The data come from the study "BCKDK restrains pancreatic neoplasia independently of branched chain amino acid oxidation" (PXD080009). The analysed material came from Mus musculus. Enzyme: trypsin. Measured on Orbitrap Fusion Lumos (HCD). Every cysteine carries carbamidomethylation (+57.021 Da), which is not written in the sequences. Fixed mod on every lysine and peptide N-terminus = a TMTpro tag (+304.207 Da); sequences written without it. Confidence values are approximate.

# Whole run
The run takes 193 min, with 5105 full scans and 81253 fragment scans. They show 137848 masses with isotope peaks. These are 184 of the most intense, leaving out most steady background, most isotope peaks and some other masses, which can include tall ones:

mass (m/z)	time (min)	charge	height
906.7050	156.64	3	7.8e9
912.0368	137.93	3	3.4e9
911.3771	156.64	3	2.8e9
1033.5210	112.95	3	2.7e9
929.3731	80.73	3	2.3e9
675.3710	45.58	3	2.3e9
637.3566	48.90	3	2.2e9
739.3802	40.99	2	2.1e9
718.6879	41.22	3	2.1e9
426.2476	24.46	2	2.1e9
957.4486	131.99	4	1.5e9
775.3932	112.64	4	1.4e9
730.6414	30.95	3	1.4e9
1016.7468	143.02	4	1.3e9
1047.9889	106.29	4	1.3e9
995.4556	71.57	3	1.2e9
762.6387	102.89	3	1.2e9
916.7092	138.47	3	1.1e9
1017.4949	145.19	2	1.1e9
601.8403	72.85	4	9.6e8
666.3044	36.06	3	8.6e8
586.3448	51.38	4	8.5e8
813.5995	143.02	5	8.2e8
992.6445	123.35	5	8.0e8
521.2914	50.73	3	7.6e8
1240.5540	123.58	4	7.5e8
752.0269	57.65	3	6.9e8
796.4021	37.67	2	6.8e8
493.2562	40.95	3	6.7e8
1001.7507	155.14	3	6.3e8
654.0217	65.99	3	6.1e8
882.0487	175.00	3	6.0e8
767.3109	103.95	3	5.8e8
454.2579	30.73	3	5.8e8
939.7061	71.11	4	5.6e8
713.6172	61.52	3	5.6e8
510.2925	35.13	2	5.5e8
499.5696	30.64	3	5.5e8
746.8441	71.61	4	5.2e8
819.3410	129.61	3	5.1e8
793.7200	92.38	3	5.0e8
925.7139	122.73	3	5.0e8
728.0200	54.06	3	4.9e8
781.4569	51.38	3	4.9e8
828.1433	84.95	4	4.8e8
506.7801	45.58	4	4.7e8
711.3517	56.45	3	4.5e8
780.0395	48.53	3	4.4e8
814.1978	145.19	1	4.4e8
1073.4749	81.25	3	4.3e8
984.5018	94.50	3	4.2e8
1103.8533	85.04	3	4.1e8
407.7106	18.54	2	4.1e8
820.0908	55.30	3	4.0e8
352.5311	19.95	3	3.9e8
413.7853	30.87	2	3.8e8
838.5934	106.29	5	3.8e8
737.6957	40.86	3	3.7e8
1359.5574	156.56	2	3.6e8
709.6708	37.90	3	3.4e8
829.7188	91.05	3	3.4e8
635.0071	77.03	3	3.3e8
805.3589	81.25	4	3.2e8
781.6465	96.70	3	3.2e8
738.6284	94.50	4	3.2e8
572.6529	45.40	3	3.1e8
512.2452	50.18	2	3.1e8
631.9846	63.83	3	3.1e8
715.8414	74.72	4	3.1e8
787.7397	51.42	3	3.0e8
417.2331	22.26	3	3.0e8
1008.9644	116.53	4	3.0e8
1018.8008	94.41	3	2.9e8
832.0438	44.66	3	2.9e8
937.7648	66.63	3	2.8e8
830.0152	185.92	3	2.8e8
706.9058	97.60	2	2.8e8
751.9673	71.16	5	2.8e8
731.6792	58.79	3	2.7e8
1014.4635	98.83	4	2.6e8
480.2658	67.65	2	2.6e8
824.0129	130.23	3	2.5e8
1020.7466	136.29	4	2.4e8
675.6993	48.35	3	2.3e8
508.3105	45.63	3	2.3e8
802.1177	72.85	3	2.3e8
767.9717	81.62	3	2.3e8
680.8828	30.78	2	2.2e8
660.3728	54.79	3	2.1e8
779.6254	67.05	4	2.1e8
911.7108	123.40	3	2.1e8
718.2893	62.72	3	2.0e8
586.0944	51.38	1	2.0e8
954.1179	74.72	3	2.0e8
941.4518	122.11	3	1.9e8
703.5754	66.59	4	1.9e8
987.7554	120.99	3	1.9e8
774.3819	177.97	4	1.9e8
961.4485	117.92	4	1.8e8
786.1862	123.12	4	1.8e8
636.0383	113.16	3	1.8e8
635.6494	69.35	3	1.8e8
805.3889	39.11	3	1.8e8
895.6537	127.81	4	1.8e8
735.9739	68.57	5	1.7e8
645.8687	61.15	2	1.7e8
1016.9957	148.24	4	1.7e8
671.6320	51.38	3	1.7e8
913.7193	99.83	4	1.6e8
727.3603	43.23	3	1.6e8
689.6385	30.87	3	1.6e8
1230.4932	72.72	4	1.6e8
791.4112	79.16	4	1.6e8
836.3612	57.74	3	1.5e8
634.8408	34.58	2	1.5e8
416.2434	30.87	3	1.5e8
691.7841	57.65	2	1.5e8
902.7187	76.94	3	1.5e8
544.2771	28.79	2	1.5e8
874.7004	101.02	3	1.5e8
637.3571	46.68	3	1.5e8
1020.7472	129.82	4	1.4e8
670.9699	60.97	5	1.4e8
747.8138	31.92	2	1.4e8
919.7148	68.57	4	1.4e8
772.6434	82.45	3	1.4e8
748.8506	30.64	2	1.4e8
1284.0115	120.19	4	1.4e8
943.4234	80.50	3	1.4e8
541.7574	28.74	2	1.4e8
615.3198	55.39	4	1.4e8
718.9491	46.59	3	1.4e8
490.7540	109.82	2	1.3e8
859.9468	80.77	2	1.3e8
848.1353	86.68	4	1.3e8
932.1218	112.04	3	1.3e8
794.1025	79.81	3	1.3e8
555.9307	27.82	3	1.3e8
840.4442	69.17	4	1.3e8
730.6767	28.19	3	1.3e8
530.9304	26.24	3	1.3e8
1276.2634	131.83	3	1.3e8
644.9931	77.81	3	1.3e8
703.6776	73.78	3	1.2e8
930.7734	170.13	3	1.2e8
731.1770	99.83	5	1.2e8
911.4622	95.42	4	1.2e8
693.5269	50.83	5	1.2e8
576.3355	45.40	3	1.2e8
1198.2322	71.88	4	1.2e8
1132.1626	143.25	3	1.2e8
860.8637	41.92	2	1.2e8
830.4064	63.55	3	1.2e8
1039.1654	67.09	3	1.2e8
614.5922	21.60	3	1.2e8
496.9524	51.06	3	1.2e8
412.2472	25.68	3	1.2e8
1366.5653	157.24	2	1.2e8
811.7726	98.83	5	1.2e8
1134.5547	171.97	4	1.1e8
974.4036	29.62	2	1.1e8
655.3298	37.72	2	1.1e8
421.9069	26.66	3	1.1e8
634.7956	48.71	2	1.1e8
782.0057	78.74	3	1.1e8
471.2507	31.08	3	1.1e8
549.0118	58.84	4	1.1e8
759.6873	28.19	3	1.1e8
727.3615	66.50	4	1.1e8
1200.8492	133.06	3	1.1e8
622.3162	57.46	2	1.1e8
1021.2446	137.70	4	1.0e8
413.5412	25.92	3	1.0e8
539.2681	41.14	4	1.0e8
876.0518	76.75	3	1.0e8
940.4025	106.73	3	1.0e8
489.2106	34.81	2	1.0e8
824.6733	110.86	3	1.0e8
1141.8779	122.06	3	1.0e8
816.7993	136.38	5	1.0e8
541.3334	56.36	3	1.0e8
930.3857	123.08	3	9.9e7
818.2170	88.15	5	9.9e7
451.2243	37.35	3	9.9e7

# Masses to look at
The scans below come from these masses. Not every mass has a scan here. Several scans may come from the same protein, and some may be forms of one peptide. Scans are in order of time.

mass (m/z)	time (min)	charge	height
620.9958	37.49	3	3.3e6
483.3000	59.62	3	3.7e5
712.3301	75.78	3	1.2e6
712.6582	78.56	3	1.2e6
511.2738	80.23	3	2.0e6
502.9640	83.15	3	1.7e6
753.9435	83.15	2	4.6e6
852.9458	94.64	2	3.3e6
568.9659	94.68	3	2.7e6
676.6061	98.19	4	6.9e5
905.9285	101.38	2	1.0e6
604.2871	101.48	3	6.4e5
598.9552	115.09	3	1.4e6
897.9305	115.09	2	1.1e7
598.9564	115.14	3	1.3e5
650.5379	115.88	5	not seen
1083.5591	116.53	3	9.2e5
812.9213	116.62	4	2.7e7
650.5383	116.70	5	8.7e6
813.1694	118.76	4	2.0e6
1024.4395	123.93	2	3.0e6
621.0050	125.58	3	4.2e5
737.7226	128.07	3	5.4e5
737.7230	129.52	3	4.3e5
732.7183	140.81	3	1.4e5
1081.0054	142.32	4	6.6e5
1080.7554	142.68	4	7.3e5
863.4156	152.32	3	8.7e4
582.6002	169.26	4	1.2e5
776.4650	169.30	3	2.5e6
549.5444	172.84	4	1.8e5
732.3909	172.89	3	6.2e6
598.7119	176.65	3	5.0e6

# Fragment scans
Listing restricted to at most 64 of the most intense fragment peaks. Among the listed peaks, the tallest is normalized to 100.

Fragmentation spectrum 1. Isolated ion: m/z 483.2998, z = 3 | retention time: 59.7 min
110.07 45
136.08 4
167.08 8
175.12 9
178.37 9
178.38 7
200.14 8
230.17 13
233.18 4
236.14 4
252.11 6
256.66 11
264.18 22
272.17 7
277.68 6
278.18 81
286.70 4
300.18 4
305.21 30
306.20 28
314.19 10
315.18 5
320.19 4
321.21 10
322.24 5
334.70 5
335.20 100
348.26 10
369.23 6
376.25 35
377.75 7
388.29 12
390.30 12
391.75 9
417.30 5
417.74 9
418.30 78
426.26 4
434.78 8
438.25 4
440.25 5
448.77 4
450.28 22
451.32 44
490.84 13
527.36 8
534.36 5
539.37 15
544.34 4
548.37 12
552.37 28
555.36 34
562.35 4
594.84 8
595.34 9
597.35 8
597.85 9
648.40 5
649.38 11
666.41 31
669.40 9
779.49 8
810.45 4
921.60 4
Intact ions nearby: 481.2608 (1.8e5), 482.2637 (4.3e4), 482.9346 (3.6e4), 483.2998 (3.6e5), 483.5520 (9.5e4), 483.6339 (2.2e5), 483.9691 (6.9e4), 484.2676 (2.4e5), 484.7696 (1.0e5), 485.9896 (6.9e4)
Interpreted peaks:
- immonium H, 110.07
- HN internal, 252.11
- b2++, 278.18
- tag ion, 305.21
- b3++, 335.20
- a1, 390.30
- b4++, 391.75
- b1, 418.30
- b5-NH3++, 440.25
- b5++, 448.77
- y1, 451.32
- a2, 527.36
- y2-H2O, 534.36
- y2, 552.37
- b2, 555.36
- y3-H2O, 648.40
- y3-NH3, 649.38
- y3, 666.41
- b3, 669.40
- y4, 779.49
Proposed peptides:
1) LHNLNTK | secure, 99%
Source protein: Pancreatic alpha-amylase 2a5 (Amy2a5, P00688) (or a close relative)

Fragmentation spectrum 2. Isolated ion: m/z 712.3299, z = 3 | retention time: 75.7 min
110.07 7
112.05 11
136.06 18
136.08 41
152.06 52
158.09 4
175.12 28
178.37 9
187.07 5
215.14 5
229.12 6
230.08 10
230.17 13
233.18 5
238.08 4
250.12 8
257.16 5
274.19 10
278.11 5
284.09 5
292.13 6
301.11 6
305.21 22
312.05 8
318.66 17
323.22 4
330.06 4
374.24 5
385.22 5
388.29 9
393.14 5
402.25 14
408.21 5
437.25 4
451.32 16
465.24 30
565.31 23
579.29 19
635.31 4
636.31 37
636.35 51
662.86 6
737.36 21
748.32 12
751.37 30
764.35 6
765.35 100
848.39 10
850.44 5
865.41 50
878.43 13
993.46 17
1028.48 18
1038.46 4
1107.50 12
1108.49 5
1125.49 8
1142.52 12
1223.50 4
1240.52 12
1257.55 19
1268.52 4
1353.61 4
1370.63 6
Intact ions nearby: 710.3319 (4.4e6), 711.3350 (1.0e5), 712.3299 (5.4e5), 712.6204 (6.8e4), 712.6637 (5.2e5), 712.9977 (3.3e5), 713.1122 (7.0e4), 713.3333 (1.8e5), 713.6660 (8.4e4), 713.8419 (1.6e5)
Interpreted peaks:
- immonium Y, 136.08
- y1-NH3, 158.09
- y1, 175.12
- GE internal, 187.07
- ID internal, 229.12
- DN internal, 230.08
- NY-CO internal, 250.12
- y2-NH3, 257.16
- y2, 274.19
- NY internal, 278.11
- YQ internal, 292.13
- NGE internal, 301.11
- tag ion, 305.21
- y3-NH3, 385.22
- DNY internal, 393.14
- y3, 402.25
- a1, 437.25
- b1, 465.24
- y4, 565.31
- b2, 579.29
- b3, 636.31
- y5, 636.35
- a4, 737.36
- b4-NH3, 748.32
- y6, 751.37
- b4, 765.35
- y7-NH3, 848.39
- a5, 850.44
- y7, 865.41
- b5, 878.43
- b6, 993.46
- y8, 1028.48
- b7, 1107.50
- y9-NH3, 1125.49
- y9, 1142.52
- y10-NH3, 1240.52
- y10, 1257.55
- y11-NH3, 1353.61
- y11, 1370.63
Proposed peptides:
1) CNGEIDNYNDAYQVR | secure, 99%
Source protein: Pancreatic alpha-amylase 2a5 (Amy2a5, P00688)

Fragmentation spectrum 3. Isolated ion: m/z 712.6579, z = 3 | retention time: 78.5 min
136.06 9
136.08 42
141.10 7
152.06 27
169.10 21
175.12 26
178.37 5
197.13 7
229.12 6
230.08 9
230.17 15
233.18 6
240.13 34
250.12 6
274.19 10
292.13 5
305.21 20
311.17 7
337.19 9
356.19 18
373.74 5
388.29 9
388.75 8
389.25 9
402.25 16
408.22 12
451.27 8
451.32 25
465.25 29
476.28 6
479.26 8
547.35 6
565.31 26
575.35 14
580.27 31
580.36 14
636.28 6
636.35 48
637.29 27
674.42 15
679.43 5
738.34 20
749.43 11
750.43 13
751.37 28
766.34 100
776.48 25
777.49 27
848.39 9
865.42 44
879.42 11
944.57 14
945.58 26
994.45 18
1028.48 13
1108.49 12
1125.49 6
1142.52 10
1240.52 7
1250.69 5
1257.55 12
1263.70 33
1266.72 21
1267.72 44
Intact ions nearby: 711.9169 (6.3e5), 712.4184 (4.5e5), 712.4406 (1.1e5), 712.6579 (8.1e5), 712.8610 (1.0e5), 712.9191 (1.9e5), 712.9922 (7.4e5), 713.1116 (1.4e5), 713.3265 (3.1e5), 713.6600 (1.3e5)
Relative to scan 2, this peptide measures about 0.98 Da heavier. The peaks in common include scan 2's y3, y4, y5, y6, y7, y8, y9 and y10. Moved by the same mass: that scan's b2 to 580.27, b3 to 637.29, b4 to 766.34, b5 to 879.42, b6 to 994.45.
Interpreted peaks:
- immonium Y, 136.08
- y1, 175.12
- ID internal, 229.12
- DN internal, 230.08
- y2, 274.19
- YQ internal, 292.13
- tag ion, 305.21
- y3, 402.25
- b1, 465.25
- y4, 565.31
- b2, 580.27
- y5, 636.35
- b3, 637.29
- a4, 738.34
- y6, 751.37
- b4, 766.34
- y7-NH3, 848.39
- y7, 865.42
- b5, 879.42
- b6, 994.45
- y8, 1028.48
- b7, 1108.49
- y9-NH3, 1125.49
- y9, 1142.52
- y10-NH3, 1240.52
- y10, 1257.55
Proposed peptides:
1) CN(deam)GEIDNYNDAYQVR | secure, 99%
Source protein: Pancreatic alpha-amylase 2a5 (Amy2a5, P00688)

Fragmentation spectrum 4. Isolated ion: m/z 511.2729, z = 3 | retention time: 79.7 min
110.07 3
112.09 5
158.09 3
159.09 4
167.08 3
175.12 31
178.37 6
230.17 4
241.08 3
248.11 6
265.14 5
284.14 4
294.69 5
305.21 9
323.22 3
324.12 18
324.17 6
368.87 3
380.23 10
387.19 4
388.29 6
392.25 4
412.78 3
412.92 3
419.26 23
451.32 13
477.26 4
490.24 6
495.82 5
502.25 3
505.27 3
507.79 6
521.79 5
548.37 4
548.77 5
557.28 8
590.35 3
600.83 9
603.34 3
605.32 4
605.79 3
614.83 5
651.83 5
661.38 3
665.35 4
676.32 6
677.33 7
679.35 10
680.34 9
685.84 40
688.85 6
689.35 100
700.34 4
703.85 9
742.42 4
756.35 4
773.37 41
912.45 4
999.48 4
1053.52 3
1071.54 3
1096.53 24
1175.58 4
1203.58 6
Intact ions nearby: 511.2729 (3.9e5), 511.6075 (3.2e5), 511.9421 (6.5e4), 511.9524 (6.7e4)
Interpreted peaks:
- immonium R-NH3, 112.09
- y1-NH3, 158.09
- immonium W, 159.09
- y1, 175.12
- tag ion, 305.21
- b4++, 380.23
- y5++, 387.19
- b1, 419.26
- y3, 490.24
- precursor-H2O+++, 505.27
- b6++, 521.79
- y8-NH3++, 548.77
- y8++, 557.28
- b3, 603.34
- b7++, 614.83
- y4, 676.32
- b8++, 679.35
- b4-NH3, 742.42
- y5-NH3, 756.35
- y5, 773.37
- y6-NH3, 912.45
- y7-NH3, 999.48
- y8-NH3, 1096.53
Proposed peptides:
1) NPSRPWWER | secure, 99%
Source protein: Pancreatic alpha-amylase 2a5 (Amy2a5, P00688)

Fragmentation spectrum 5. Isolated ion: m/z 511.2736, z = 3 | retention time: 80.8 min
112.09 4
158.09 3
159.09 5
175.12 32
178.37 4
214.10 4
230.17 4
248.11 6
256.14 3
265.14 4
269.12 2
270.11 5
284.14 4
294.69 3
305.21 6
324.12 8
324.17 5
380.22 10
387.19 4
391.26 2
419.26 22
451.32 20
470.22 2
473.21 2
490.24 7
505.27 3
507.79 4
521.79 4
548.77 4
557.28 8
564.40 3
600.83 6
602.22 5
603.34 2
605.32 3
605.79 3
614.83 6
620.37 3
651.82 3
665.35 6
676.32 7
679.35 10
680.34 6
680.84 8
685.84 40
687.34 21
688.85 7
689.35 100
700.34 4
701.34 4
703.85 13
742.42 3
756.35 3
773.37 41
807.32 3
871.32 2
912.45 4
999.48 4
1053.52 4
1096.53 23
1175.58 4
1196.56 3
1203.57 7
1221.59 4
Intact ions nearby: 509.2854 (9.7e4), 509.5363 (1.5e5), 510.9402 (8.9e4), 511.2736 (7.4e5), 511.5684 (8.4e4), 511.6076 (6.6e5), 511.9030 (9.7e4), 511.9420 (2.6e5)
Same precursor as scan 4. The peaks in common include scan 4's b7++, b8++, y1, y3, y4, y5, y5++ and y8++.
Interpreted peaks:
- immonium R-NH3, 112.09
- y1-NH3, 158.09
- immonium W, 159.09
- y1, 175.12
- tag ion, 305.21
- b4++, 380.22
- y5++, 387.19
- a1, 391.26
- b1, 419.26
- PWW internal, 470.22
- y3-NH3, 473.21
- y3, 490.24
- precursor-H2O+++, 505.27
- b6++, 521.79
- y8-NH3++, 548.77
- y8++, 557.28
- b3, 603.34
- b7++, 614.83
- y4, 676.32
- b8++, 679.35
- b4-NH3, 742.42
- y5-NH3, 756.35
- y5, 773.37
- y6-NH3, 912.45
- y7-NH3, 999.48
- y8-NH3, 1096.53
Proposed peptides:
1) NPSRPWWER | secure, 99%
Source protein: Pancreatic alpha-amylase 2a5 (Amy2a5, P00688)

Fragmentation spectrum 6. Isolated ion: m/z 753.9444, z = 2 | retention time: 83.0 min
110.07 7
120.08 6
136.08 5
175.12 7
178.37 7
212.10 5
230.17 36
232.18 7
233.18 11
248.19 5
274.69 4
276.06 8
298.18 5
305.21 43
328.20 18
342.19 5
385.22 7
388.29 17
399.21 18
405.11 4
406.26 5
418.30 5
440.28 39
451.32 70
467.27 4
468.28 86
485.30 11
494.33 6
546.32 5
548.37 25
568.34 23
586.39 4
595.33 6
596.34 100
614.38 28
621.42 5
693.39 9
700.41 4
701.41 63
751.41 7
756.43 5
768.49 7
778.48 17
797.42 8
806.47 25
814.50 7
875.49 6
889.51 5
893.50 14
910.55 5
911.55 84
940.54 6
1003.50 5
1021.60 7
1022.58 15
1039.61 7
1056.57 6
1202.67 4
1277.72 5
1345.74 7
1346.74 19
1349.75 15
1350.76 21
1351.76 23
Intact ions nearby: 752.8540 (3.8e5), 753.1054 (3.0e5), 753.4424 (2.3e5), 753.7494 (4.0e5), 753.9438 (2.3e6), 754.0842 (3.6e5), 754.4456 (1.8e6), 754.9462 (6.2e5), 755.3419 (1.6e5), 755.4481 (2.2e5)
Interpreted peaks:
- immonium Y, 136.08
- PIS internal, 298.18
- tag ion, 305.21
- a1, 440.28
- y1, 451.32
- b1, 468.28
- a2, 568.34
- b2, 596.34
- y2, 614.38
- b3, 693.39
- y3, 701.41
- a4, 778.48
- b4, 806.47
- y4, 814.50
- b5-H2O, 875.49
- b5, 893.50
- y5, 911.55
- y6-H2O, 1021.60
- y6-NH3, 1022.58
- y6, 1039.61
- b6, 1056.57
Proposed peptides:
1) YQPISYK | secure, 99%
Source protein: Pancreatic alpha-amylase 2a5 (Amy2a5, P00688) (or a close relative)

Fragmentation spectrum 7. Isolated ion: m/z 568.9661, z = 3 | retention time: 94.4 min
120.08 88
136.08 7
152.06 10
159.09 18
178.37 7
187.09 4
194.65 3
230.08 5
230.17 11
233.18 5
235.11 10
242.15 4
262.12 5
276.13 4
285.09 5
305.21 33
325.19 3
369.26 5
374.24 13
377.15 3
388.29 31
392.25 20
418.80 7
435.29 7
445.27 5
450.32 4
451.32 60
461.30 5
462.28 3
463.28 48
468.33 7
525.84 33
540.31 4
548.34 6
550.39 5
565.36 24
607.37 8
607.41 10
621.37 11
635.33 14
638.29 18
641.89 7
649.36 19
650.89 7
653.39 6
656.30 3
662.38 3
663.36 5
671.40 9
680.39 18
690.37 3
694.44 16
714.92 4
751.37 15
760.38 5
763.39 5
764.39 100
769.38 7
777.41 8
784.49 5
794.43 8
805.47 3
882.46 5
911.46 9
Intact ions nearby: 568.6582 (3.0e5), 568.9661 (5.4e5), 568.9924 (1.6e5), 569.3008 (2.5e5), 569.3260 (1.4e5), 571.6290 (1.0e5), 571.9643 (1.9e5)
Interpreted peaks:
- immonium F, 120.08
- immonium W, 159.09
- ND internal, 230.08
- FN internal, 262.12
- tag ion, 305.21
- DFN internal, 377.15
- b1, 392.25
- a2, 435.29
- b2-H2O, 445.27
- y1, 451.32
- b2, 463.28
- y2-NH3, 548.34
- y2, 565.36
- a3, 621.37
- b3, 649.36
- y3-H2O, 662.38
- y3-NH3, 663.36
- y3, 680.39
- b4, 764.39
- y4-NH3, 777.41
- y4, 794.43
- b5, 911.46
Proposed peptides:
1) SAWDFNDNK | secure, 99%
Source protein: Pancreatic alpha-amylase 2a5 (Amy2a5, P00688)

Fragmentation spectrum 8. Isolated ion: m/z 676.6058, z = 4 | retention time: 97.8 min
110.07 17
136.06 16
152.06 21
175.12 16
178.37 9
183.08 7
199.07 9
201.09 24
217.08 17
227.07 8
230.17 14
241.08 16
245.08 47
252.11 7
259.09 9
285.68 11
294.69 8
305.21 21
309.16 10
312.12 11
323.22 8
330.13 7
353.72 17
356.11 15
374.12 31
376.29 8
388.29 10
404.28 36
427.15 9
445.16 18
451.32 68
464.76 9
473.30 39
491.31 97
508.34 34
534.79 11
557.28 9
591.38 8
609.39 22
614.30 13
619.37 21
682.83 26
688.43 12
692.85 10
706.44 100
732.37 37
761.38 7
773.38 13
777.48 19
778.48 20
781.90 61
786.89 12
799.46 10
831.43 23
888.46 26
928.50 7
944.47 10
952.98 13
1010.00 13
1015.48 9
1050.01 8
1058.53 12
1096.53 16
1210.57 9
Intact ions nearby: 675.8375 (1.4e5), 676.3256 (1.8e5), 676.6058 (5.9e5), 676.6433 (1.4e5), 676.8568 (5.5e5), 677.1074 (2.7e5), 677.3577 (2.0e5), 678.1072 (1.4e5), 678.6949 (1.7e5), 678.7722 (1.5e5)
Relative to scan 5, the neutral mass is about 1171.60 Da heavier. Recurring here: scan 5's y1, y5 and y8++.
Interpreted peaks:
- immonium H, 110.07
- y1, 175.12
- HN internal, 252.11
- tag ion, 305.21
- PPN internal, 309.16
- a1, 376.29
- b1, 404.28
- b2-H2O, 473.30
- b2, 491.31
- y8++, 557.28
- y9++, 614.30
- y10++, 682.83
- y11++, 732.37
- y5, 773.38
- y12++, 781.90
- b5, 799.46
- y13++, 831.43
- y14++, 888.46
- b6, 928.50
- y15-NH3++, 944.47
- y15++, 952.98
- y16++, 1010.00
- y17-NH3++, 1050.01
- y17++, 1058.53
- y8-NH3, 1096.53
- y9-NH3, 1210.57
Proposed peptides:
1) VSPPNENVVVHNPSRPWWER | secure, 99%
Source protein: Pancreatic alpha-amylase 2a5 (Amy2a5, P00688)

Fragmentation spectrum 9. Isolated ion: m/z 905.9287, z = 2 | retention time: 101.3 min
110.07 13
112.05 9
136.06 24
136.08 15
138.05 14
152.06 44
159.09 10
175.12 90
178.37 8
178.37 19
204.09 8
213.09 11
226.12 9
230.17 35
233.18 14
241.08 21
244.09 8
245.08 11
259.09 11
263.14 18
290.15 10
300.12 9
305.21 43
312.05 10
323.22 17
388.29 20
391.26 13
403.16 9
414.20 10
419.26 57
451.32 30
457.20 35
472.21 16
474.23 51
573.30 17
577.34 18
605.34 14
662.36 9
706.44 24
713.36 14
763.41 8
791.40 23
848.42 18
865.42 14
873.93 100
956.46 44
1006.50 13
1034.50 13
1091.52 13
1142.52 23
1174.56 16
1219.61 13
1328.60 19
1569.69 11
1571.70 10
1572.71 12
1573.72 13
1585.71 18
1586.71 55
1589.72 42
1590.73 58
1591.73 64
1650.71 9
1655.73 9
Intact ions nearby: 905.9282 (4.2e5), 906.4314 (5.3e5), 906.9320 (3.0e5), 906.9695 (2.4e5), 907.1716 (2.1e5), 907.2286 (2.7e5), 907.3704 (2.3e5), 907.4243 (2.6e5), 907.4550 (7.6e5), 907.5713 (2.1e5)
Interpreted peaks:
- immonium W, 159.09
- y1, 175.12
- GEG internal, 244.09
- y2, 290.15
- PSD internal, 300.12
- tag ion, 305.21
- a1, 391.26
- b1, 419.26
- y4-NH3, 457.20
- y4, 474.23
- y5, 573.30
- a2, 577.34
- b2, 605.34
- b3, 662.36
- y7-CH4SO, 713.36
- a4, 763.41
- b4, 791.40
- b5, 848.42
- precursor-CH4SO++, 873.93
- y9-CH4SO, 956.46
- a6, 1006.50
- b6, 1034.50
- b7, 1091.52
- y11-CH4SO, 1142.52
- b8-CH4SO, 1174.56
- y12-CH4SO, 1328.60
Proposed peptides:
1) NWGEGWGM(ox)VPSDR | secure, 99%
Source protein: a variant or close relative of Pancreatic alpha-amylase 2a5 (Amy2a5, P00688)

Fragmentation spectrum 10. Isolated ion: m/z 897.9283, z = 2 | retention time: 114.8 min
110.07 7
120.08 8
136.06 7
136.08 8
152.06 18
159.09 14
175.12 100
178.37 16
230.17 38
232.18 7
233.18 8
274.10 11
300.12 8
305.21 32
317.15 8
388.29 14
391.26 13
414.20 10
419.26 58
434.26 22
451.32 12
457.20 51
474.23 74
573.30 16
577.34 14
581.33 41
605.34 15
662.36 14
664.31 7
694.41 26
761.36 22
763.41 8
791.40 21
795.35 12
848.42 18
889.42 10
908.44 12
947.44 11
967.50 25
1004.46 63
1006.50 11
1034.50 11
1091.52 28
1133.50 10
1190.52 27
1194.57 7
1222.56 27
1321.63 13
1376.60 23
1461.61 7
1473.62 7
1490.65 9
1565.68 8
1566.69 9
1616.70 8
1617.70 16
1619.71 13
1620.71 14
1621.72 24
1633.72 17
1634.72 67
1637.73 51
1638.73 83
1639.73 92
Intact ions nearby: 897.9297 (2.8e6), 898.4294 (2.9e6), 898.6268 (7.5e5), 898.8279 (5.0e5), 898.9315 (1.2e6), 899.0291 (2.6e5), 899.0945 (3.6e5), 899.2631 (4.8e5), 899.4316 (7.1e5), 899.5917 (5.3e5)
Against scan 9, the neutral mass is about 16.00 Da lighter. Shared peaks include scan 9's b3, b4, b5, b6, b7, y1, y4 and y5.
Interpreted peaks:
- immonium W, 159.09
- y1, 175.12
- PSD internal, 300.12
- tag ion, 305.21
- a1, 391.26
- b1, 419.26
- y4-NH3, 457.20
- y4, 474.23
- y5, 573.30
- a2, 577.34
- b2, 605.34
- b3, 662.36
- y7, 761.36
- a4, 763.41
- b4, 791.40
- b5, 848.42
- precursor-NH3++, 889.42
- y8, 947.44
- y9, 1004.46
- a6, 1006.50
- b6, 1034.50
- b7, 1091.52
- y10, 1133.50
- y11, 1190.52
- a8, 1194.57
- b8, 1222.56
- b9, 1321.63
- y12, 1376.60
Proposed peptides:
1) NWGEGWGMVPSDR | secure, 99%
Source protein: a variant or close relative of Pancreatic alpha-amylase 2a5 (Amy2a5, P00688)

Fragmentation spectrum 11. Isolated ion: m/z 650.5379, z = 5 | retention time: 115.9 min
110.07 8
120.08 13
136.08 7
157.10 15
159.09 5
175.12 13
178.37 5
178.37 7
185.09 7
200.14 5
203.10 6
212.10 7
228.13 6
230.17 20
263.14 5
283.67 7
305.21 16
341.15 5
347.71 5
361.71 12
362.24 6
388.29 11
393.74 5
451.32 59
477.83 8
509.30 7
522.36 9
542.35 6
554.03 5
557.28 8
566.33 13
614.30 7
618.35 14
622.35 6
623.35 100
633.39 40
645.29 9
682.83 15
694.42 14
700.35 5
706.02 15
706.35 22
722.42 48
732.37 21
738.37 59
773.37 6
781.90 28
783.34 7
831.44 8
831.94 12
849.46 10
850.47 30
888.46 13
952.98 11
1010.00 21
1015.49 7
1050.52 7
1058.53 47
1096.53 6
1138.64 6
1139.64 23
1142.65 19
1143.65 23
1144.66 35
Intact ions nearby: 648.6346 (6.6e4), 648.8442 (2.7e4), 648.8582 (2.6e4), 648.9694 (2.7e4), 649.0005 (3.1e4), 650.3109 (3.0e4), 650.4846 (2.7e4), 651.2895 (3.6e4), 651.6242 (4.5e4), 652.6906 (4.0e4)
Relative to scan 8, the neutral mass is about 545.26 Da heavier. Recurring here: that scan's y10++, y11++, y12++, y13++, y14++, y15++, y16++ and y17++.
Interpreted peaks:
- immonium H, 110.07
- immonium F, 120.08
- GV internal, 157.10
- immonium W, 159.09
- y1, 175.12
- SP internal, 185.09
- VQ-CO internal, 200.14
- PN internal, 212.10
- VQ internal, 228.13
- tag ion, 305.21
- PNE internal, 341.15
- b1, 362.24
- b2, 509.30
- y8++, 557.28
- b3, 566.33
- y9++, 614.30
- b4, 623.35
- y10++, 682.83
- a5, 694.42
- y17+++, 706.02
- y17+++ isotope, 706.35
- b5, 722.42
- y11++, 732.37
- y18+++, 738.37
- y5, 773.37
- y12++, 781.90
- y13++, 831.44
- y13++ isotope, 831.94
- b6, 850.47
- y14++, 888.46
- y15++, 952.98
- y16++, 1010.00
- y17++, 1058.53
- y8-NH3, 1096.53
Proposed peptides:
1) GFGGVQVSPPNENVVVHNPSRPWWER | secure, 99%
Source protein: Pancreatic alpha-amylase 2a5 (Amy2a5, P00688)

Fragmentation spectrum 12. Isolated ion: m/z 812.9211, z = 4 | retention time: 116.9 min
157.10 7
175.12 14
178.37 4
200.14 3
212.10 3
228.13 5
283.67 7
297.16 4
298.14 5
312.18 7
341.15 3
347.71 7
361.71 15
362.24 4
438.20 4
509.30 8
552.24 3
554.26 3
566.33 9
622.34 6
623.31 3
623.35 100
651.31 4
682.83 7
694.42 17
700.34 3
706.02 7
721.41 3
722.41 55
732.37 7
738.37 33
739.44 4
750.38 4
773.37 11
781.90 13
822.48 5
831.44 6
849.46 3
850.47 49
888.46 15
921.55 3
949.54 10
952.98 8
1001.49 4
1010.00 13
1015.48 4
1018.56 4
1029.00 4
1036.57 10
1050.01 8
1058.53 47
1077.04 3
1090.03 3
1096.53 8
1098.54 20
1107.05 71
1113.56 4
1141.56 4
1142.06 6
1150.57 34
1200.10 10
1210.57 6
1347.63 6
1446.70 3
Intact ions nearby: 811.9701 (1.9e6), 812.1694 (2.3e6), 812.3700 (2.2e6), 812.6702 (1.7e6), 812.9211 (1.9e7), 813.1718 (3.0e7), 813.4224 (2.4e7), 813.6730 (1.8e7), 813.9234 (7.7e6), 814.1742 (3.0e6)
The same neutral mass as scan 11, at another charge. The peaks in common include that scan's y12++, y13++, y14++, y15++, y16++, y17++, y17+++ and y18+++.
Interpreted peaks:
- GV internal, 157.10
- y1, 175.12
- VQ-CO internal, 200.14
- PN internal, 212.10
- VQ internal, 228.13
- PNE internal, 341.15
- b1, 362.24
- PPNE internal, 438.20
- b2, 509.30
- PPNEN internal, 552.24
- PNENV internal, 554.26
- b3, 566.33
- b4, 623.35
- PPNENV internal, 651.31
- y10++, 682.83
- a5, 694.42
- y17+++, 706.02
- b5, 722.41
- y11++, 732.37
- y18+++, 738.37
- y5, 773.37
- y12++, 781.90
- a6, 822.48
- y13++, 831.44
- b6, 850.47
- y14++, 888.46
- a7, 921.55
- b7, 949.54
- y15++, 952.98
- y16-NH3++, 1001.49
- y16++, 1010.00
- b8-H2O, 1018.56
- b8, 1036.57
- y17-NH3++, 1050.01
- y17++, 1058.53
- y8-NH3, 1096.53
- y18-NH3++, 1098.54
- y18++, 1107.05
- y8, 1113.56
- y19-H2O++, 1141.56
- y19-NH3++, 1142.06
- y19++, 1150.57
- y20++, 1200.10
- y9-NH3, 1210.57
- y10-NH3, 1347.63
- y11-NH3, 1446.70
Proposed peptides:
1) GFGGVQVSPPNENVVVHNPSRPWWER | secure, 99%
Source protein: Pancreatic alpha-amylase 2a5 (Amy2a5, P00688)

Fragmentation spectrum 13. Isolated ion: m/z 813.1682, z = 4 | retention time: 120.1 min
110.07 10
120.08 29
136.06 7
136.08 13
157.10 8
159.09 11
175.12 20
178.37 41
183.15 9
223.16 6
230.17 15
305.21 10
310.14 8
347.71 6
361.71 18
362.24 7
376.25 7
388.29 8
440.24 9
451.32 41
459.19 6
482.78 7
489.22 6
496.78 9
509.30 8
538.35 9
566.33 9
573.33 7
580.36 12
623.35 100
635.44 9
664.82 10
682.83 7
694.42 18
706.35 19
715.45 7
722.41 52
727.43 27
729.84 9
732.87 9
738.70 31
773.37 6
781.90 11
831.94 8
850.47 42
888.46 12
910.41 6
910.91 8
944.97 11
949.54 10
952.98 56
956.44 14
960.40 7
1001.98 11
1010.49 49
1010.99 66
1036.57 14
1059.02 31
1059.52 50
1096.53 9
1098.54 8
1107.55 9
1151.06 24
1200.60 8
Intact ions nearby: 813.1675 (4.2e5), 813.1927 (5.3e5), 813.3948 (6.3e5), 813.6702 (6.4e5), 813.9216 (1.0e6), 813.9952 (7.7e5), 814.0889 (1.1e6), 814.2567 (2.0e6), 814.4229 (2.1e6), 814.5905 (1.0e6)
Compared with scan 12, the neutral mass is about 0.99 Da heavier. The peaks in common include scan 12's b7, b8, y1, y5, y10++, y12++, y14++ and y15++. Shifted by that mass, divided by the ion's charge: that scan's y16++ to 1010.49, y17++ to 1059.02, y17+++ to 706.35, y18++ to 1107.55, y18+++ to 738.70.
Interpreted peaks:
- immonium H, 110.07
- immonium F, 120.08
- GV internal, 157.10
- immonium W, 159.09
- y1, 175.12
- tag ion, 305.21
- PPN(deam) internal, 310.14
- b1, 362.24
- b2, 509.30
- b3, 566.33
- b4, 623.35
- y10++, 682.83
- a5, 694.42
- y17+++, 706.35
- b5, 722.41
- y18+++, 738.70
- y5, 773.37
- y12++, 781.90
- b6, 850.47
- y14++, 888.46
- b7, 949.54
- y15++, 952.98
- y16-NH3++, 1001.98
- y16++, 1010.49
- y16++ isotope, 1010.99
- b8, 1036.57
- y17++, 1059.02
- y17++ isotope, 1059.52
- y8-NH3, 1096.53
- y18-H2O++, 1098.54
- y18++, 1107.55
- y19++, 1151.06
- y20++, 1200.60
Proposed peptides:
1) GFGGVQVSPPN(deam)ENVVVHNPSRPWWER | secure, 98%
Source protein: Pancreatic alpha-amylase 2a5 (Amy2a5, P00688)

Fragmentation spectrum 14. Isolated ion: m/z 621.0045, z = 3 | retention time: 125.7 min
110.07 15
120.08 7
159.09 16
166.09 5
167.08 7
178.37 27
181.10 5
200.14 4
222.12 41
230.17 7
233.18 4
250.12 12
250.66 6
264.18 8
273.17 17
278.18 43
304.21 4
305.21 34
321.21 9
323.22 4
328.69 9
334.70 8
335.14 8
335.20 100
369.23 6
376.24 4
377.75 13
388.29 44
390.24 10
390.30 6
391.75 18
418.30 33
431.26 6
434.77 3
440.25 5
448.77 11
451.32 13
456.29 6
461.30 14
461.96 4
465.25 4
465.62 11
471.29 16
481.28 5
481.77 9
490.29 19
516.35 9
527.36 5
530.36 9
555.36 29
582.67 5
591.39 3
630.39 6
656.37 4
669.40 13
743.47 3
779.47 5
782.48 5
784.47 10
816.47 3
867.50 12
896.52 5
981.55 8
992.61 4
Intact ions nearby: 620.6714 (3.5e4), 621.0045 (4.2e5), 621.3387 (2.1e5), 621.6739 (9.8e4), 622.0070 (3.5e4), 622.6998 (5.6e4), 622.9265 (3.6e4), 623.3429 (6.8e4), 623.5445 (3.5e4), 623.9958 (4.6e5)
Against scan 1, the neutral mass is about 413.11 Da heavier. Recurring here: scan 1's b1, b2, b2++, b3, b3++, b4++ and b5++.
Interpreted peaks:
- immonium H, 110.07
- immonium F, 120.08
- immonium W, 159.09
- y1, 166.09
- b2++, 278.18
- tag ion, 305.21
- b3++, 335.20
- a1, 390.30
- b4++, 391.75
- b1, 418.30
- b5-NH3++, 440.25
- b5++, 448.77
- b6-H3PO4++, 490.29
- a2, 527.36
- b2, 555.36
- b3, 669.40
- b4, 782.48
- y3, 784.47
- y4-H3PO4, 867.50
- b5, 896.52
- y5-H3PO4, 981.55
Proposed peptides:
1) LHNLNT(ph)KWF | secure, 99%
Source protein: Pancreatic alpha-amylase 2a5 (Amy2a5, P00688) (or a close relative)

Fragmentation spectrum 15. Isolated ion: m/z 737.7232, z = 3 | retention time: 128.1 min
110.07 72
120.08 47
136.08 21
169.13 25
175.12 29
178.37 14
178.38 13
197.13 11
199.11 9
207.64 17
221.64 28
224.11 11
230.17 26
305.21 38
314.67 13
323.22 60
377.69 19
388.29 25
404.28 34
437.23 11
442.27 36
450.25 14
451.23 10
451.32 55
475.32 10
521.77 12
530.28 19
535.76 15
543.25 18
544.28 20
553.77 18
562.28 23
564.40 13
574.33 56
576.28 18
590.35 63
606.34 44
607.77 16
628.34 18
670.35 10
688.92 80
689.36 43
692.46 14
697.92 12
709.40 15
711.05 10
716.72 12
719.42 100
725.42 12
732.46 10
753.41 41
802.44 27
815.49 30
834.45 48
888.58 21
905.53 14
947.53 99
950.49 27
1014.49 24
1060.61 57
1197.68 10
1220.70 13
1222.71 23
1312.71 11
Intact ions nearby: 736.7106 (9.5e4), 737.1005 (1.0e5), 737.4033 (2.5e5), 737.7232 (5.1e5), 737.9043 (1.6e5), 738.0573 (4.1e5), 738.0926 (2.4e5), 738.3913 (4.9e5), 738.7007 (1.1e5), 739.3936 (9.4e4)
Interpreted peaks:
- immonium H, 110.07
- immonium F, 120.08
- immonium Y, 136.08
- y1, 175.12
- tag ion, 305.21
- b1, 404.28
- y4, 450.25
- b2, 475.32
- b7++, 576.28
- b3, 590.35
- y6, 606.34
- b9++, 689.36
- y7, 719.42
- a4, 725.42
- b4, 753.41
- y8, 834.45
- y9, 947.53
- b6-CH4SO, 950.49
- b6, 1014.49
- y10, 1060.61
- y11, 1197.68
Proposed peptides:
1) VADYM(ox)NHLIDIGVAGFR | secure, 99%
Source protein: Pancreatic alpha-amylase 2a5 (Amy2a5, P00688) (or a close relative)

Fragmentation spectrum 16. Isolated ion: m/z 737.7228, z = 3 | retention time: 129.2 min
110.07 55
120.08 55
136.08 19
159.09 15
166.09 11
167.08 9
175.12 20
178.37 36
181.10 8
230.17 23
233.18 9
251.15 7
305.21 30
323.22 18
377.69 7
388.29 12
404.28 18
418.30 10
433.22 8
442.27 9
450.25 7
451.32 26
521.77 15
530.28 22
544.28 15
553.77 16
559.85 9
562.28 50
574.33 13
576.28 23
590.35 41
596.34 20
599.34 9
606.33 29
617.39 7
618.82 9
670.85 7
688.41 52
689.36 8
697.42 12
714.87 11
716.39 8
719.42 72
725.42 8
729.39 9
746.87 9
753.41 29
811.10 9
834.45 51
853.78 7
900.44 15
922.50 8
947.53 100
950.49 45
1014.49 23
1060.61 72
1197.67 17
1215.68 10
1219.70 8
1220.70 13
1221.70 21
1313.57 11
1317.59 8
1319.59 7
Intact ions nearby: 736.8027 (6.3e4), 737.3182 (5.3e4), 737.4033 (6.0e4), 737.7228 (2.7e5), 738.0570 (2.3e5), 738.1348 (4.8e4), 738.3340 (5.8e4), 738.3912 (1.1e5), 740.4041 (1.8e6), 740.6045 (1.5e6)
Same precursor as scan 15. The peaks in common include scan 15's y1, y4, y6, y7, y8, y9, y10 and y11.
Interpreted peaks:
- immonium H, 110.07
- immonium F, 120.08
- immonium Y, 136.08
- y1, 175.12
- HL internal, 251.15
- tag ion, 305.21
- b1, 404.28
- y4-NH3, 433.22
- y4, 450.25
- b7++, 576.28
- b3, 590.35
- y11++, 599.34
- y6, 606.33
- b9++, 689.36
- precursor-CH4SO+++, 716.39
- y7, 719.42
- a4, 725.42
- b10++, 746.87
- b4, 753.41
- y8, 834.45
- b5, 900.44
- y9, 947.53
- b6-CH4SO, 950.49
- b6, 1014.49
- y10, 1060.61
- y11, 1197.67
Proposed peptides:
1) VADYM(ox)NHLIDIGVAGFR | secure, 99%
Source protein: Pancreatic alpha-amylase 2a5 (Amy2a5, P00688) (or a close relative)

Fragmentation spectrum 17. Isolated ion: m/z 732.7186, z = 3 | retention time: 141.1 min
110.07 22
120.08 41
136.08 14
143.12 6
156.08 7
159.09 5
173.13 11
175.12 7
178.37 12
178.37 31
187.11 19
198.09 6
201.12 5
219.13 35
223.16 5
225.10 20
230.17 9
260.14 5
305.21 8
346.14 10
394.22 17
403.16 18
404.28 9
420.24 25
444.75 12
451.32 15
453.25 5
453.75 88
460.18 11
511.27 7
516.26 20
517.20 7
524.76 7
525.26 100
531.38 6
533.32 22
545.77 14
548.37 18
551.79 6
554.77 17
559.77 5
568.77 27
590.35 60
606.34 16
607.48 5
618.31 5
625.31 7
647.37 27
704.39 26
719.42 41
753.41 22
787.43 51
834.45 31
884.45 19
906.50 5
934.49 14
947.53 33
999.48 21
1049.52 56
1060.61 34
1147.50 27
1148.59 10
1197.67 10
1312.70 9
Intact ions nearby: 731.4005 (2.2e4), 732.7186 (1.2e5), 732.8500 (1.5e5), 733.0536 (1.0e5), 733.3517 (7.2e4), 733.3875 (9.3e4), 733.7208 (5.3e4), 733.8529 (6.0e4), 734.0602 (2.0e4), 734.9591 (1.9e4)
Compared with scan 16, this peptide measures about 15.01 Da lighter. Recurring here: scan 16's b4, y1, y6, y7, y8, y9, y10 and y11. Moved by the same mass, divided by the ion's charge: that scan's b6 to 999.48, b7++ to 568.77.
Interpreted peaks:
- immonium H, 110.07
- immonium F, 120.08
- immonium Y, 136.08
- y1, 175.12
- tag ion, 305.21
- b1, 404.28
- b7-H2O++, 559.77
- b7++, 568.77
- b3, 590.35
- y6, 606.34
- b8++, 625.31
- y7, 719.42
- b4, 753.41
- y8, 834.45
- b5, 884.45
- y9, 947.53
- b6, 999.48
- y10, 1060.61
- y11, 1197.67
- y12, 1312.70
Proposed peptides:
1) VADYMN(deam)HLIDIGVAGFR | secure, 99%
Source protein: Pancreatic alpha-amylase 2a5 (Amy2a5, P00688) (or a close relative)

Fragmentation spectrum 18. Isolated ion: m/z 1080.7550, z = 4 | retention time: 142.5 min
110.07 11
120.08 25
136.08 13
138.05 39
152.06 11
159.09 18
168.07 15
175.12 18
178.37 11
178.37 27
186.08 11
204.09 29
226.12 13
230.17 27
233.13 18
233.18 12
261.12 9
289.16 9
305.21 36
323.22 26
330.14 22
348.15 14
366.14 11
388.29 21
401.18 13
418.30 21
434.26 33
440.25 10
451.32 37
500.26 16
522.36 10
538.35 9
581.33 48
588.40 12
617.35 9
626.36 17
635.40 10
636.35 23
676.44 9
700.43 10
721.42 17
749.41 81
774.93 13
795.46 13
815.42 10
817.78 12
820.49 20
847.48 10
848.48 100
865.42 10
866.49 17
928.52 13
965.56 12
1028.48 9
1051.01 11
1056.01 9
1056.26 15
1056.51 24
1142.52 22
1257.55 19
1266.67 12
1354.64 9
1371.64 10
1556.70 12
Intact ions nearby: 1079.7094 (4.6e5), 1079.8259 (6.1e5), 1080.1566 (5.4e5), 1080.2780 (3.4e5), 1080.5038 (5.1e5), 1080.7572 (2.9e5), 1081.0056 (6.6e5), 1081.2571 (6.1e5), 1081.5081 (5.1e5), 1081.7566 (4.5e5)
Compared with scan 2, this peptide measures about 2185.02 Da heavier. Recurring here: scan 2's y1, y5, y7, y8, y9 and y10.
Interpreted peaks:
- immonium F, 120.08
- immonium Y, 136.08
- immonium W, 159.09
- y1, 175.12
- tag ion, 305.21
- PYS-H2O internal, 330.14
- PYS internal, 348.15
- b1, 434.26
- b2, 581.33
- y5, 636.35
- a4, 721.42
- b4, 749.41
- a5, 820.49
- b5, 848.48
- y7, 865.42
- y8, 1028.48
- y9, 1142.52
- y10, 1257.55
- b9, 1266.67
- y13, 1556.70
Proposed peptides:
1) EFPAVPYSAWDFNDNKCNGEIDNYNDAYQVR | probable, 90%
Source protein: Pancreatic alpha-amylase 2a5 (Amy2a5, P00688)

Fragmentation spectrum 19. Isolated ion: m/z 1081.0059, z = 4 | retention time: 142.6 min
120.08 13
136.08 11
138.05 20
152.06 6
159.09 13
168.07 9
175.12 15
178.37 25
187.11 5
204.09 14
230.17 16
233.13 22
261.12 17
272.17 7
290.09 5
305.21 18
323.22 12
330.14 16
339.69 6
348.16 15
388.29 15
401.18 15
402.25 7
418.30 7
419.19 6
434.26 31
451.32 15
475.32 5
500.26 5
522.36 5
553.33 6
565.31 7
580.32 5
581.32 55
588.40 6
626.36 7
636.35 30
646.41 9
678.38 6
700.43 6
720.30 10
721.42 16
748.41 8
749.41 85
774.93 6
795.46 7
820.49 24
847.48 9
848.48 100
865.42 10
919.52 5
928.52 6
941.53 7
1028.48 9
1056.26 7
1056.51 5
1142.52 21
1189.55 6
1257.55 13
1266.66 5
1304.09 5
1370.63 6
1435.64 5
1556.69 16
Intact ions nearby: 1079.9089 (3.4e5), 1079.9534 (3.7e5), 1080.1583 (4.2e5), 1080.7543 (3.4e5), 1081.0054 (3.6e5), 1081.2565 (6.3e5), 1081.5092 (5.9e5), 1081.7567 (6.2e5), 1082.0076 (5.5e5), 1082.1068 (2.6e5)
Relative to scan 18, this peptide measures about 1.00 Da heavier. Shared peaks include scan 18's b9, y1, y5, y7, y8, y9, y10 and y13.
Interpreted peaks:
- immonium F, 120.08
- immonium Y, 136.08
- immonium W, 159.09
- y1, 175.12
- PY-CO internal, 233.13
- PY internal, 261.12
- tag ion, 305.21
- PYS-H2O internal, 330.14
- PYS internal, 348.16
- y3, 402.25
- PYSA internal, 419.19
- b1, 434.26
- a2, 553.33
- y4, 565.31
- b2, 581.32
- y5, 636.35
- b3, 678.38
- PYSAWD internal, 720.30
- a4, 721.42
- b4, 749.41
- a5, 820.49
- b5, 848.48
- y7, 865.42
- y8, 1028.48
- y9, 1142.52
- y17++, 1189.55
- y10, 1257.55
- b9, 1266.66
- y19++, 1304.09
- y11, 1370.63
- y13, 1556.69
Proposed peptides:
1) EFPAVPYSAWDFNDNKCN(deam)GEIDNYNDAYQVR | probable, 85%
2) EFPAVPYSAWDFNDN(deam)KCNGEIDNYNDAYQVR | outside chance, 10%
Localization is not certain.
Source protein: Pancreatic alpha-amylase 2a5 (Amy2a5, P00688)

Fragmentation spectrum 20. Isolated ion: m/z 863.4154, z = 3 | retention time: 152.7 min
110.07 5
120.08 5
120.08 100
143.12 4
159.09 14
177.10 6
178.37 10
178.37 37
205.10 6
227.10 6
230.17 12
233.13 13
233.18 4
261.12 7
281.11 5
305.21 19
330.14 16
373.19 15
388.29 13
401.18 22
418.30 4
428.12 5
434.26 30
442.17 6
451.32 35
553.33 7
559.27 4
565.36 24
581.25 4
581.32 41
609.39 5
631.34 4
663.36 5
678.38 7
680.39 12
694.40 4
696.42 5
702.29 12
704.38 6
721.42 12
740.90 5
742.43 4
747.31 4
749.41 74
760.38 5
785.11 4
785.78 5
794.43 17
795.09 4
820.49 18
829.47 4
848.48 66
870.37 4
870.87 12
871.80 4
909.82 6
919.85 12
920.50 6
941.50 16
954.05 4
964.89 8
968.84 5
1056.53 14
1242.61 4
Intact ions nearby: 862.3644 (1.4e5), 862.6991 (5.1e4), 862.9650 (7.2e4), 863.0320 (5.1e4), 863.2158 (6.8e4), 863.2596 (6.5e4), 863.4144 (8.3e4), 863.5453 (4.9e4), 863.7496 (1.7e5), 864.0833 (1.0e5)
Compared with scan 7, this peptide measures about 883.35 Da heavier. Recurring here: scan 7's y1, y2, y3 and y4.
Interpreted peaks:
- immonium F, 120.08
- immonium W, 159.09
- PY-CO internal, 233.13
- PY internal, 261.12
- tag ion, 305.21
- PYS(ph) internal, 428.12
- b1, 434.26
- y1, 451.32
- a2, 553.33
- y2, 565.36
- b2, 581.32
- y3-NH3, 663.36
- b3, 678.38
- y3, 680.39
- a4, 721.42
- b4, 749.41
- y4, 794.43
- a5, 820.49
- b5, 848.48
- y5, 941.50
- y6, 1056.53
- y7, 1242.61
Proposed peptides:
1) EFPAVPYS(ph)AWDFNDNK | uncertain, 60%
2) EFPAVPY(ph)SAWDFNDNK | uncertain, 40%
Localization is not certain.
Source protein: Pancreatic alpha-amylase 2a5 (Amy2a5, P00688)

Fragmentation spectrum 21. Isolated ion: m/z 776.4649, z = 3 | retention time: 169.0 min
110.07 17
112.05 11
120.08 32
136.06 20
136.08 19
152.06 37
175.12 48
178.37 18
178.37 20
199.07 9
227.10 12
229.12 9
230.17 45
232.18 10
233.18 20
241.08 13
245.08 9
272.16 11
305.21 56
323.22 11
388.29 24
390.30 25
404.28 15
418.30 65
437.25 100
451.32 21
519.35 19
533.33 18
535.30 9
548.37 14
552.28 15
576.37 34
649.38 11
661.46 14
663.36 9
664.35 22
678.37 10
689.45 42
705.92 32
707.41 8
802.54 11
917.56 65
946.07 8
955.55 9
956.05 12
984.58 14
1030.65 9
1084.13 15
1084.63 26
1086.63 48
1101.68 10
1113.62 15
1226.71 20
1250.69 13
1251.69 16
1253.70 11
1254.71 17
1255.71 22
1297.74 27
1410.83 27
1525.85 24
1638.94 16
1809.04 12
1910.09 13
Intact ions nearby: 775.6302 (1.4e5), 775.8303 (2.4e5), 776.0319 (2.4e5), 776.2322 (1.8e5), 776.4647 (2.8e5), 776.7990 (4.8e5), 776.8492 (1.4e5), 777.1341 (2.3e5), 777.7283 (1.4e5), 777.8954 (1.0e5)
Interpreted peaks:
- immonium Y, 136.08
- y1, 175.12
- LD internal, 229.12
- TGL internal, 272.16
- tag ion, 305.21
- a1, 390.30
- b1, 418.30
- y3, 437.25
- b2, 519.35
- a3, 548.37
- y4, 552.28
- b3, 576.37
- y8++, 649.38
- a4, 661.46
- b4, 689.45
- y9++, 705.92
- b5, 802.54
- b6, 917.56
- b12++, 946.07
- y14++, 955.55
- y14++ isotope, 956.05
- y5, 984.58
- b7, 1030.65
- b8, 1101.68
- y6, 1113.62
- y7, 1226.71
- y8, 1297.74
- y9, 1410.83
- y10, 1525.85
- y11, 1638.94
- y13, 1809.04
- y14, 1910.09
Proposed peptides:
1) LTGLLDLALEKDYVR | secure, 99%
Source protein: Pancreatic alpha-amylase 2a5 (Amy2a5, P00688)

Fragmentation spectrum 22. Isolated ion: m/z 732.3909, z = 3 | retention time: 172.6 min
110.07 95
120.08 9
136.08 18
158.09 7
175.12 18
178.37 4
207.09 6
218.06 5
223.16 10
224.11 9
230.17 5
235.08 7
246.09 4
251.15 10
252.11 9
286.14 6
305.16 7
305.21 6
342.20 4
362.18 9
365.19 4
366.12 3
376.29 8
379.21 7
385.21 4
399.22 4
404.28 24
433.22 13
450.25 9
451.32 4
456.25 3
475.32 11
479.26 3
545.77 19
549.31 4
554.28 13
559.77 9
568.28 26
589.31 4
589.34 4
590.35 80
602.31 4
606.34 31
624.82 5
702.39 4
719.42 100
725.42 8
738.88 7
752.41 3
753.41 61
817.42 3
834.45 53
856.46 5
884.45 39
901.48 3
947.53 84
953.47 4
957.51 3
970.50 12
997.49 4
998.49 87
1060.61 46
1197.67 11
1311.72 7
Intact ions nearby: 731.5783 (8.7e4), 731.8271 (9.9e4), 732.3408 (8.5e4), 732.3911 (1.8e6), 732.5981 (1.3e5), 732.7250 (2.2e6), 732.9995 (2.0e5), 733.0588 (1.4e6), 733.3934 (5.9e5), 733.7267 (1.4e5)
Compared with scan 17, this peptide measures about 0.98 Da lighter. Shared peaks include scan 17's b5, y1, y6, y7, y8, y9, y10 and y11. Moved by the same mass, divided by the ion's charge: that scan's b6 to 998.49, b7++ to 568.28, b8++ to 624.82, y12 to 1311.72.
Interpreted peaks:
- immonium H, 110.07
- immonium F, 120.08
- immonium Y, 136.08
- y1-NH3, 158.09
- y1, 175.12
- HL-CO internal, 223.16
- NH-CO internal, 224.11
- MN internal, 246.09
- HL internal, 251.15
- NH internal, 252.11
- DIG internal, 286.14
- y2-NH3, 305.16
- tag ion, 305.21
- LID internal, 342.20
- y3-NH3, 362.18
- NHL internal, 365.19
- a1, 376.29
- y3, 379.21
- DIGV internal, 385.21
- IDIG internal, 399.22
- b1, 404.28
- y4-NH3, 433.22
- y4, 450.25
- b2, 475.32
- HLID internal, 479.26
- y5, 549.31
- b7-NH3++, 559.77
- b7++, 568.28
- y6-NH3, 589.31
- b3, 590.35
- y6, 606.34
- b8++, 624.82
- y7-NH3, 702.39
- y7, 719.42
- a4, 725.42
- b10++, 738.88
- b4, 753.41
- y8-NH3, 817.42
- y8, 834.45
- a5, 856.46
- b5, 884.45
- y9, 947.53
- a6, 970.50
- b6, 998.49
- y10, 1060.61
- y11, 1197.67
- y12, 1311.72
Proposed peptides:
1) VADYMNHLIDIGVAGFR | secure, 99%
Source protein: Pancreatic alpha-amylase 2a5 (Amy2a5, P00688) (or a close relative)

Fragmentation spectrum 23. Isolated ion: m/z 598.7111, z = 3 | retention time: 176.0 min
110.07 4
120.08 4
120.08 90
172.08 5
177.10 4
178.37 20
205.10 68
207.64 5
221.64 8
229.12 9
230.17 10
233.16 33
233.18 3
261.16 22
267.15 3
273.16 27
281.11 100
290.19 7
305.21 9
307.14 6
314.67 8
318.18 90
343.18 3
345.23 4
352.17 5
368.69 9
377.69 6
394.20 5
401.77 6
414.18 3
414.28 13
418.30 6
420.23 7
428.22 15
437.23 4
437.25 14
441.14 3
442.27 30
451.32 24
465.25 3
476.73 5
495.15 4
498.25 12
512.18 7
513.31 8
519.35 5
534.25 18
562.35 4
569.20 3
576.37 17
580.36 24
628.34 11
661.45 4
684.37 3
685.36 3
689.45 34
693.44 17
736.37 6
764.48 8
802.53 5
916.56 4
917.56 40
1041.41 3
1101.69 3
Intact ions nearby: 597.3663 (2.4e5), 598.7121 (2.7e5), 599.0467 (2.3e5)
Against scan 21, this peptide measures about 533.26 Da lighter. Recurring here: that scan's b1, b2, b3, b4, b5, b6 and b8. Shifted by that mass: scan 21's y5 to 451.32 (y1 here), y6 to 580.36 (y2 here), y7 to 693.44 (y3 here), y8 to 764.48 (y4 here).
Interpreted peaks:
- tag ion, 305.21
- b1, 418.30
- y1, 451.32
- b2, 519.35
- y2-H2O, 562.35
- b3, 576.37
- y2, 580.36
- a4, 661.45
- b4, 689.45
- y3, 693.44
- y4, 764.48
- b5, 802.53
- b6, 917.56
- b8, 1101.69
Proposed peptides:
1) LTGLLDLALEK | secure, 99%
Source protein: Pancreatic alpha-amylase 2a5 (Amy2a5, P00688)

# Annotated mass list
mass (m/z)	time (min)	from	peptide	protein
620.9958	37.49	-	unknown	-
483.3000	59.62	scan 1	LHNLNTK	Amy2a5 (or a close relative)
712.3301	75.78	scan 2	CNGEIDNYNDAYQVR	Amy2a5
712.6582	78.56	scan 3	CN(deam)GEIDNYNDAYQVR	Amy2a5
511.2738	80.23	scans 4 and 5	NPSRPWWER	Amy2a5
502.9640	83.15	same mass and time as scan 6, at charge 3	YQPISYK	Amy2a5 (or a close relative)
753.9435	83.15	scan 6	YQPISYK	Amy2a5 (or a close relative)
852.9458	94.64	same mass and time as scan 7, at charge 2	SAWDFNDNK	Amy2a5
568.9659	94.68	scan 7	SAWDFNDNK	Amy2a5
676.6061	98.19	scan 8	VSPPNENVVVHNPSRPWWER	Amy2a5
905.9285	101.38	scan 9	NWGEGWGM(ox)VPSDR	a variant or close relative of Amy2a5
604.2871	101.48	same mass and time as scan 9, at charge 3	NWGEGWGM(ox)VPSDR	a variant or close relative of Amy2a5
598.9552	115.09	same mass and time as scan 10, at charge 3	NWGEGWGMVPSDR	a variant or close relative of Amy2a5
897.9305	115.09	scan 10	NWGEGWGMVPSDR	a variant or close relative of Amy2a5
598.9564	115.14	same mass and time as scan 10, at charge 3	NWGEGWGMVPSDR	a variant or close relative of Amy2a5
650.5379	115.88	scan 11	GFGGVQVSPPNENVVVHNPSRPWWER	Amy2a5
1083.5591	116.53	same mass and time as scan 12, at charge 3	GFGGVQVSPPNENVVVHNPSRPWWER	Amy2a5
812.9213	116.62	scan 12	GFGGVQVSPPNENVVVHNPSRPWWER	Amy2a5
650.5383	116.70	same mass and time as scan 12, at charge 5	GFGGVQVSPPNENVVVHNPSRPWWER	Amy2a5
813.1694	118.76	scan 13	GFGGVQVSPPN(deam)ENVVVHNPSRPWWER	Amy2a5
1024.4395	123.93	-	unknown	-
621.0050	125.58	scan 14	LHNLNT(ph)KWF	Amy2a5 (or a close relative)
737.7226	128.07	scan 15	VADYM(ox)NHLIDIGVAGFR	Amy2a5 (or a close relative)
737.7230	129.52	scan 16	VADYM(ox)NHLIDIGVAGFR	Amy2a5 (or a close relative)
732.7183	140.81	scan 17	VADYMN(deam)HLIDIGVAGFR	Amy2a5 (or a close relative)
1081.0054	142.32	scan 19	EFPAVPYSAWDFNDNKCN(deam)GEIDNYNDAYQVR (site uncertain)	Amy2a5
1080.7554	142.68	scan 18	EFPAVPYSAWDFNDNKCNGEIDNYNDAYQVR	Amy2a5
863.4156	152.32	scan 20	EFPAVPYS(ph)AWDFNDNK (site uncertain)	Amy2a5
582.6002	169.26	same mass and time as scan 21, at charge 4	LTGLLDLALEKDYVR	Amy2a5
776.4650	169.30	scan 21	LTGLLDLALEKDYVR	Amy2a5
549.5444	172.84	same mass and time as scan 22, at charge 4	VADYMNHLIDIGVAGFR	Amy2a5 (or a close relative)
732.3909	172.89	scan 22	VADYMNHLIDIGVAGFR	Amy2a5 (or a close relative)
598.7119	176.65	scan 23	LTGLLDLALEK	Amy2a5

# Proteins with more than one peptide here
- Scans 1, 2, 3, 4, 5, 6, 7, 8, 9, 10, 11, 12, 13, 14, 15, 16, 17, 18, 19, 20, 21, 22 and 23: 14 peptides of Pancreatic alpha-amylase 2a5 (Amy2a5, P00688) or of its close relatives.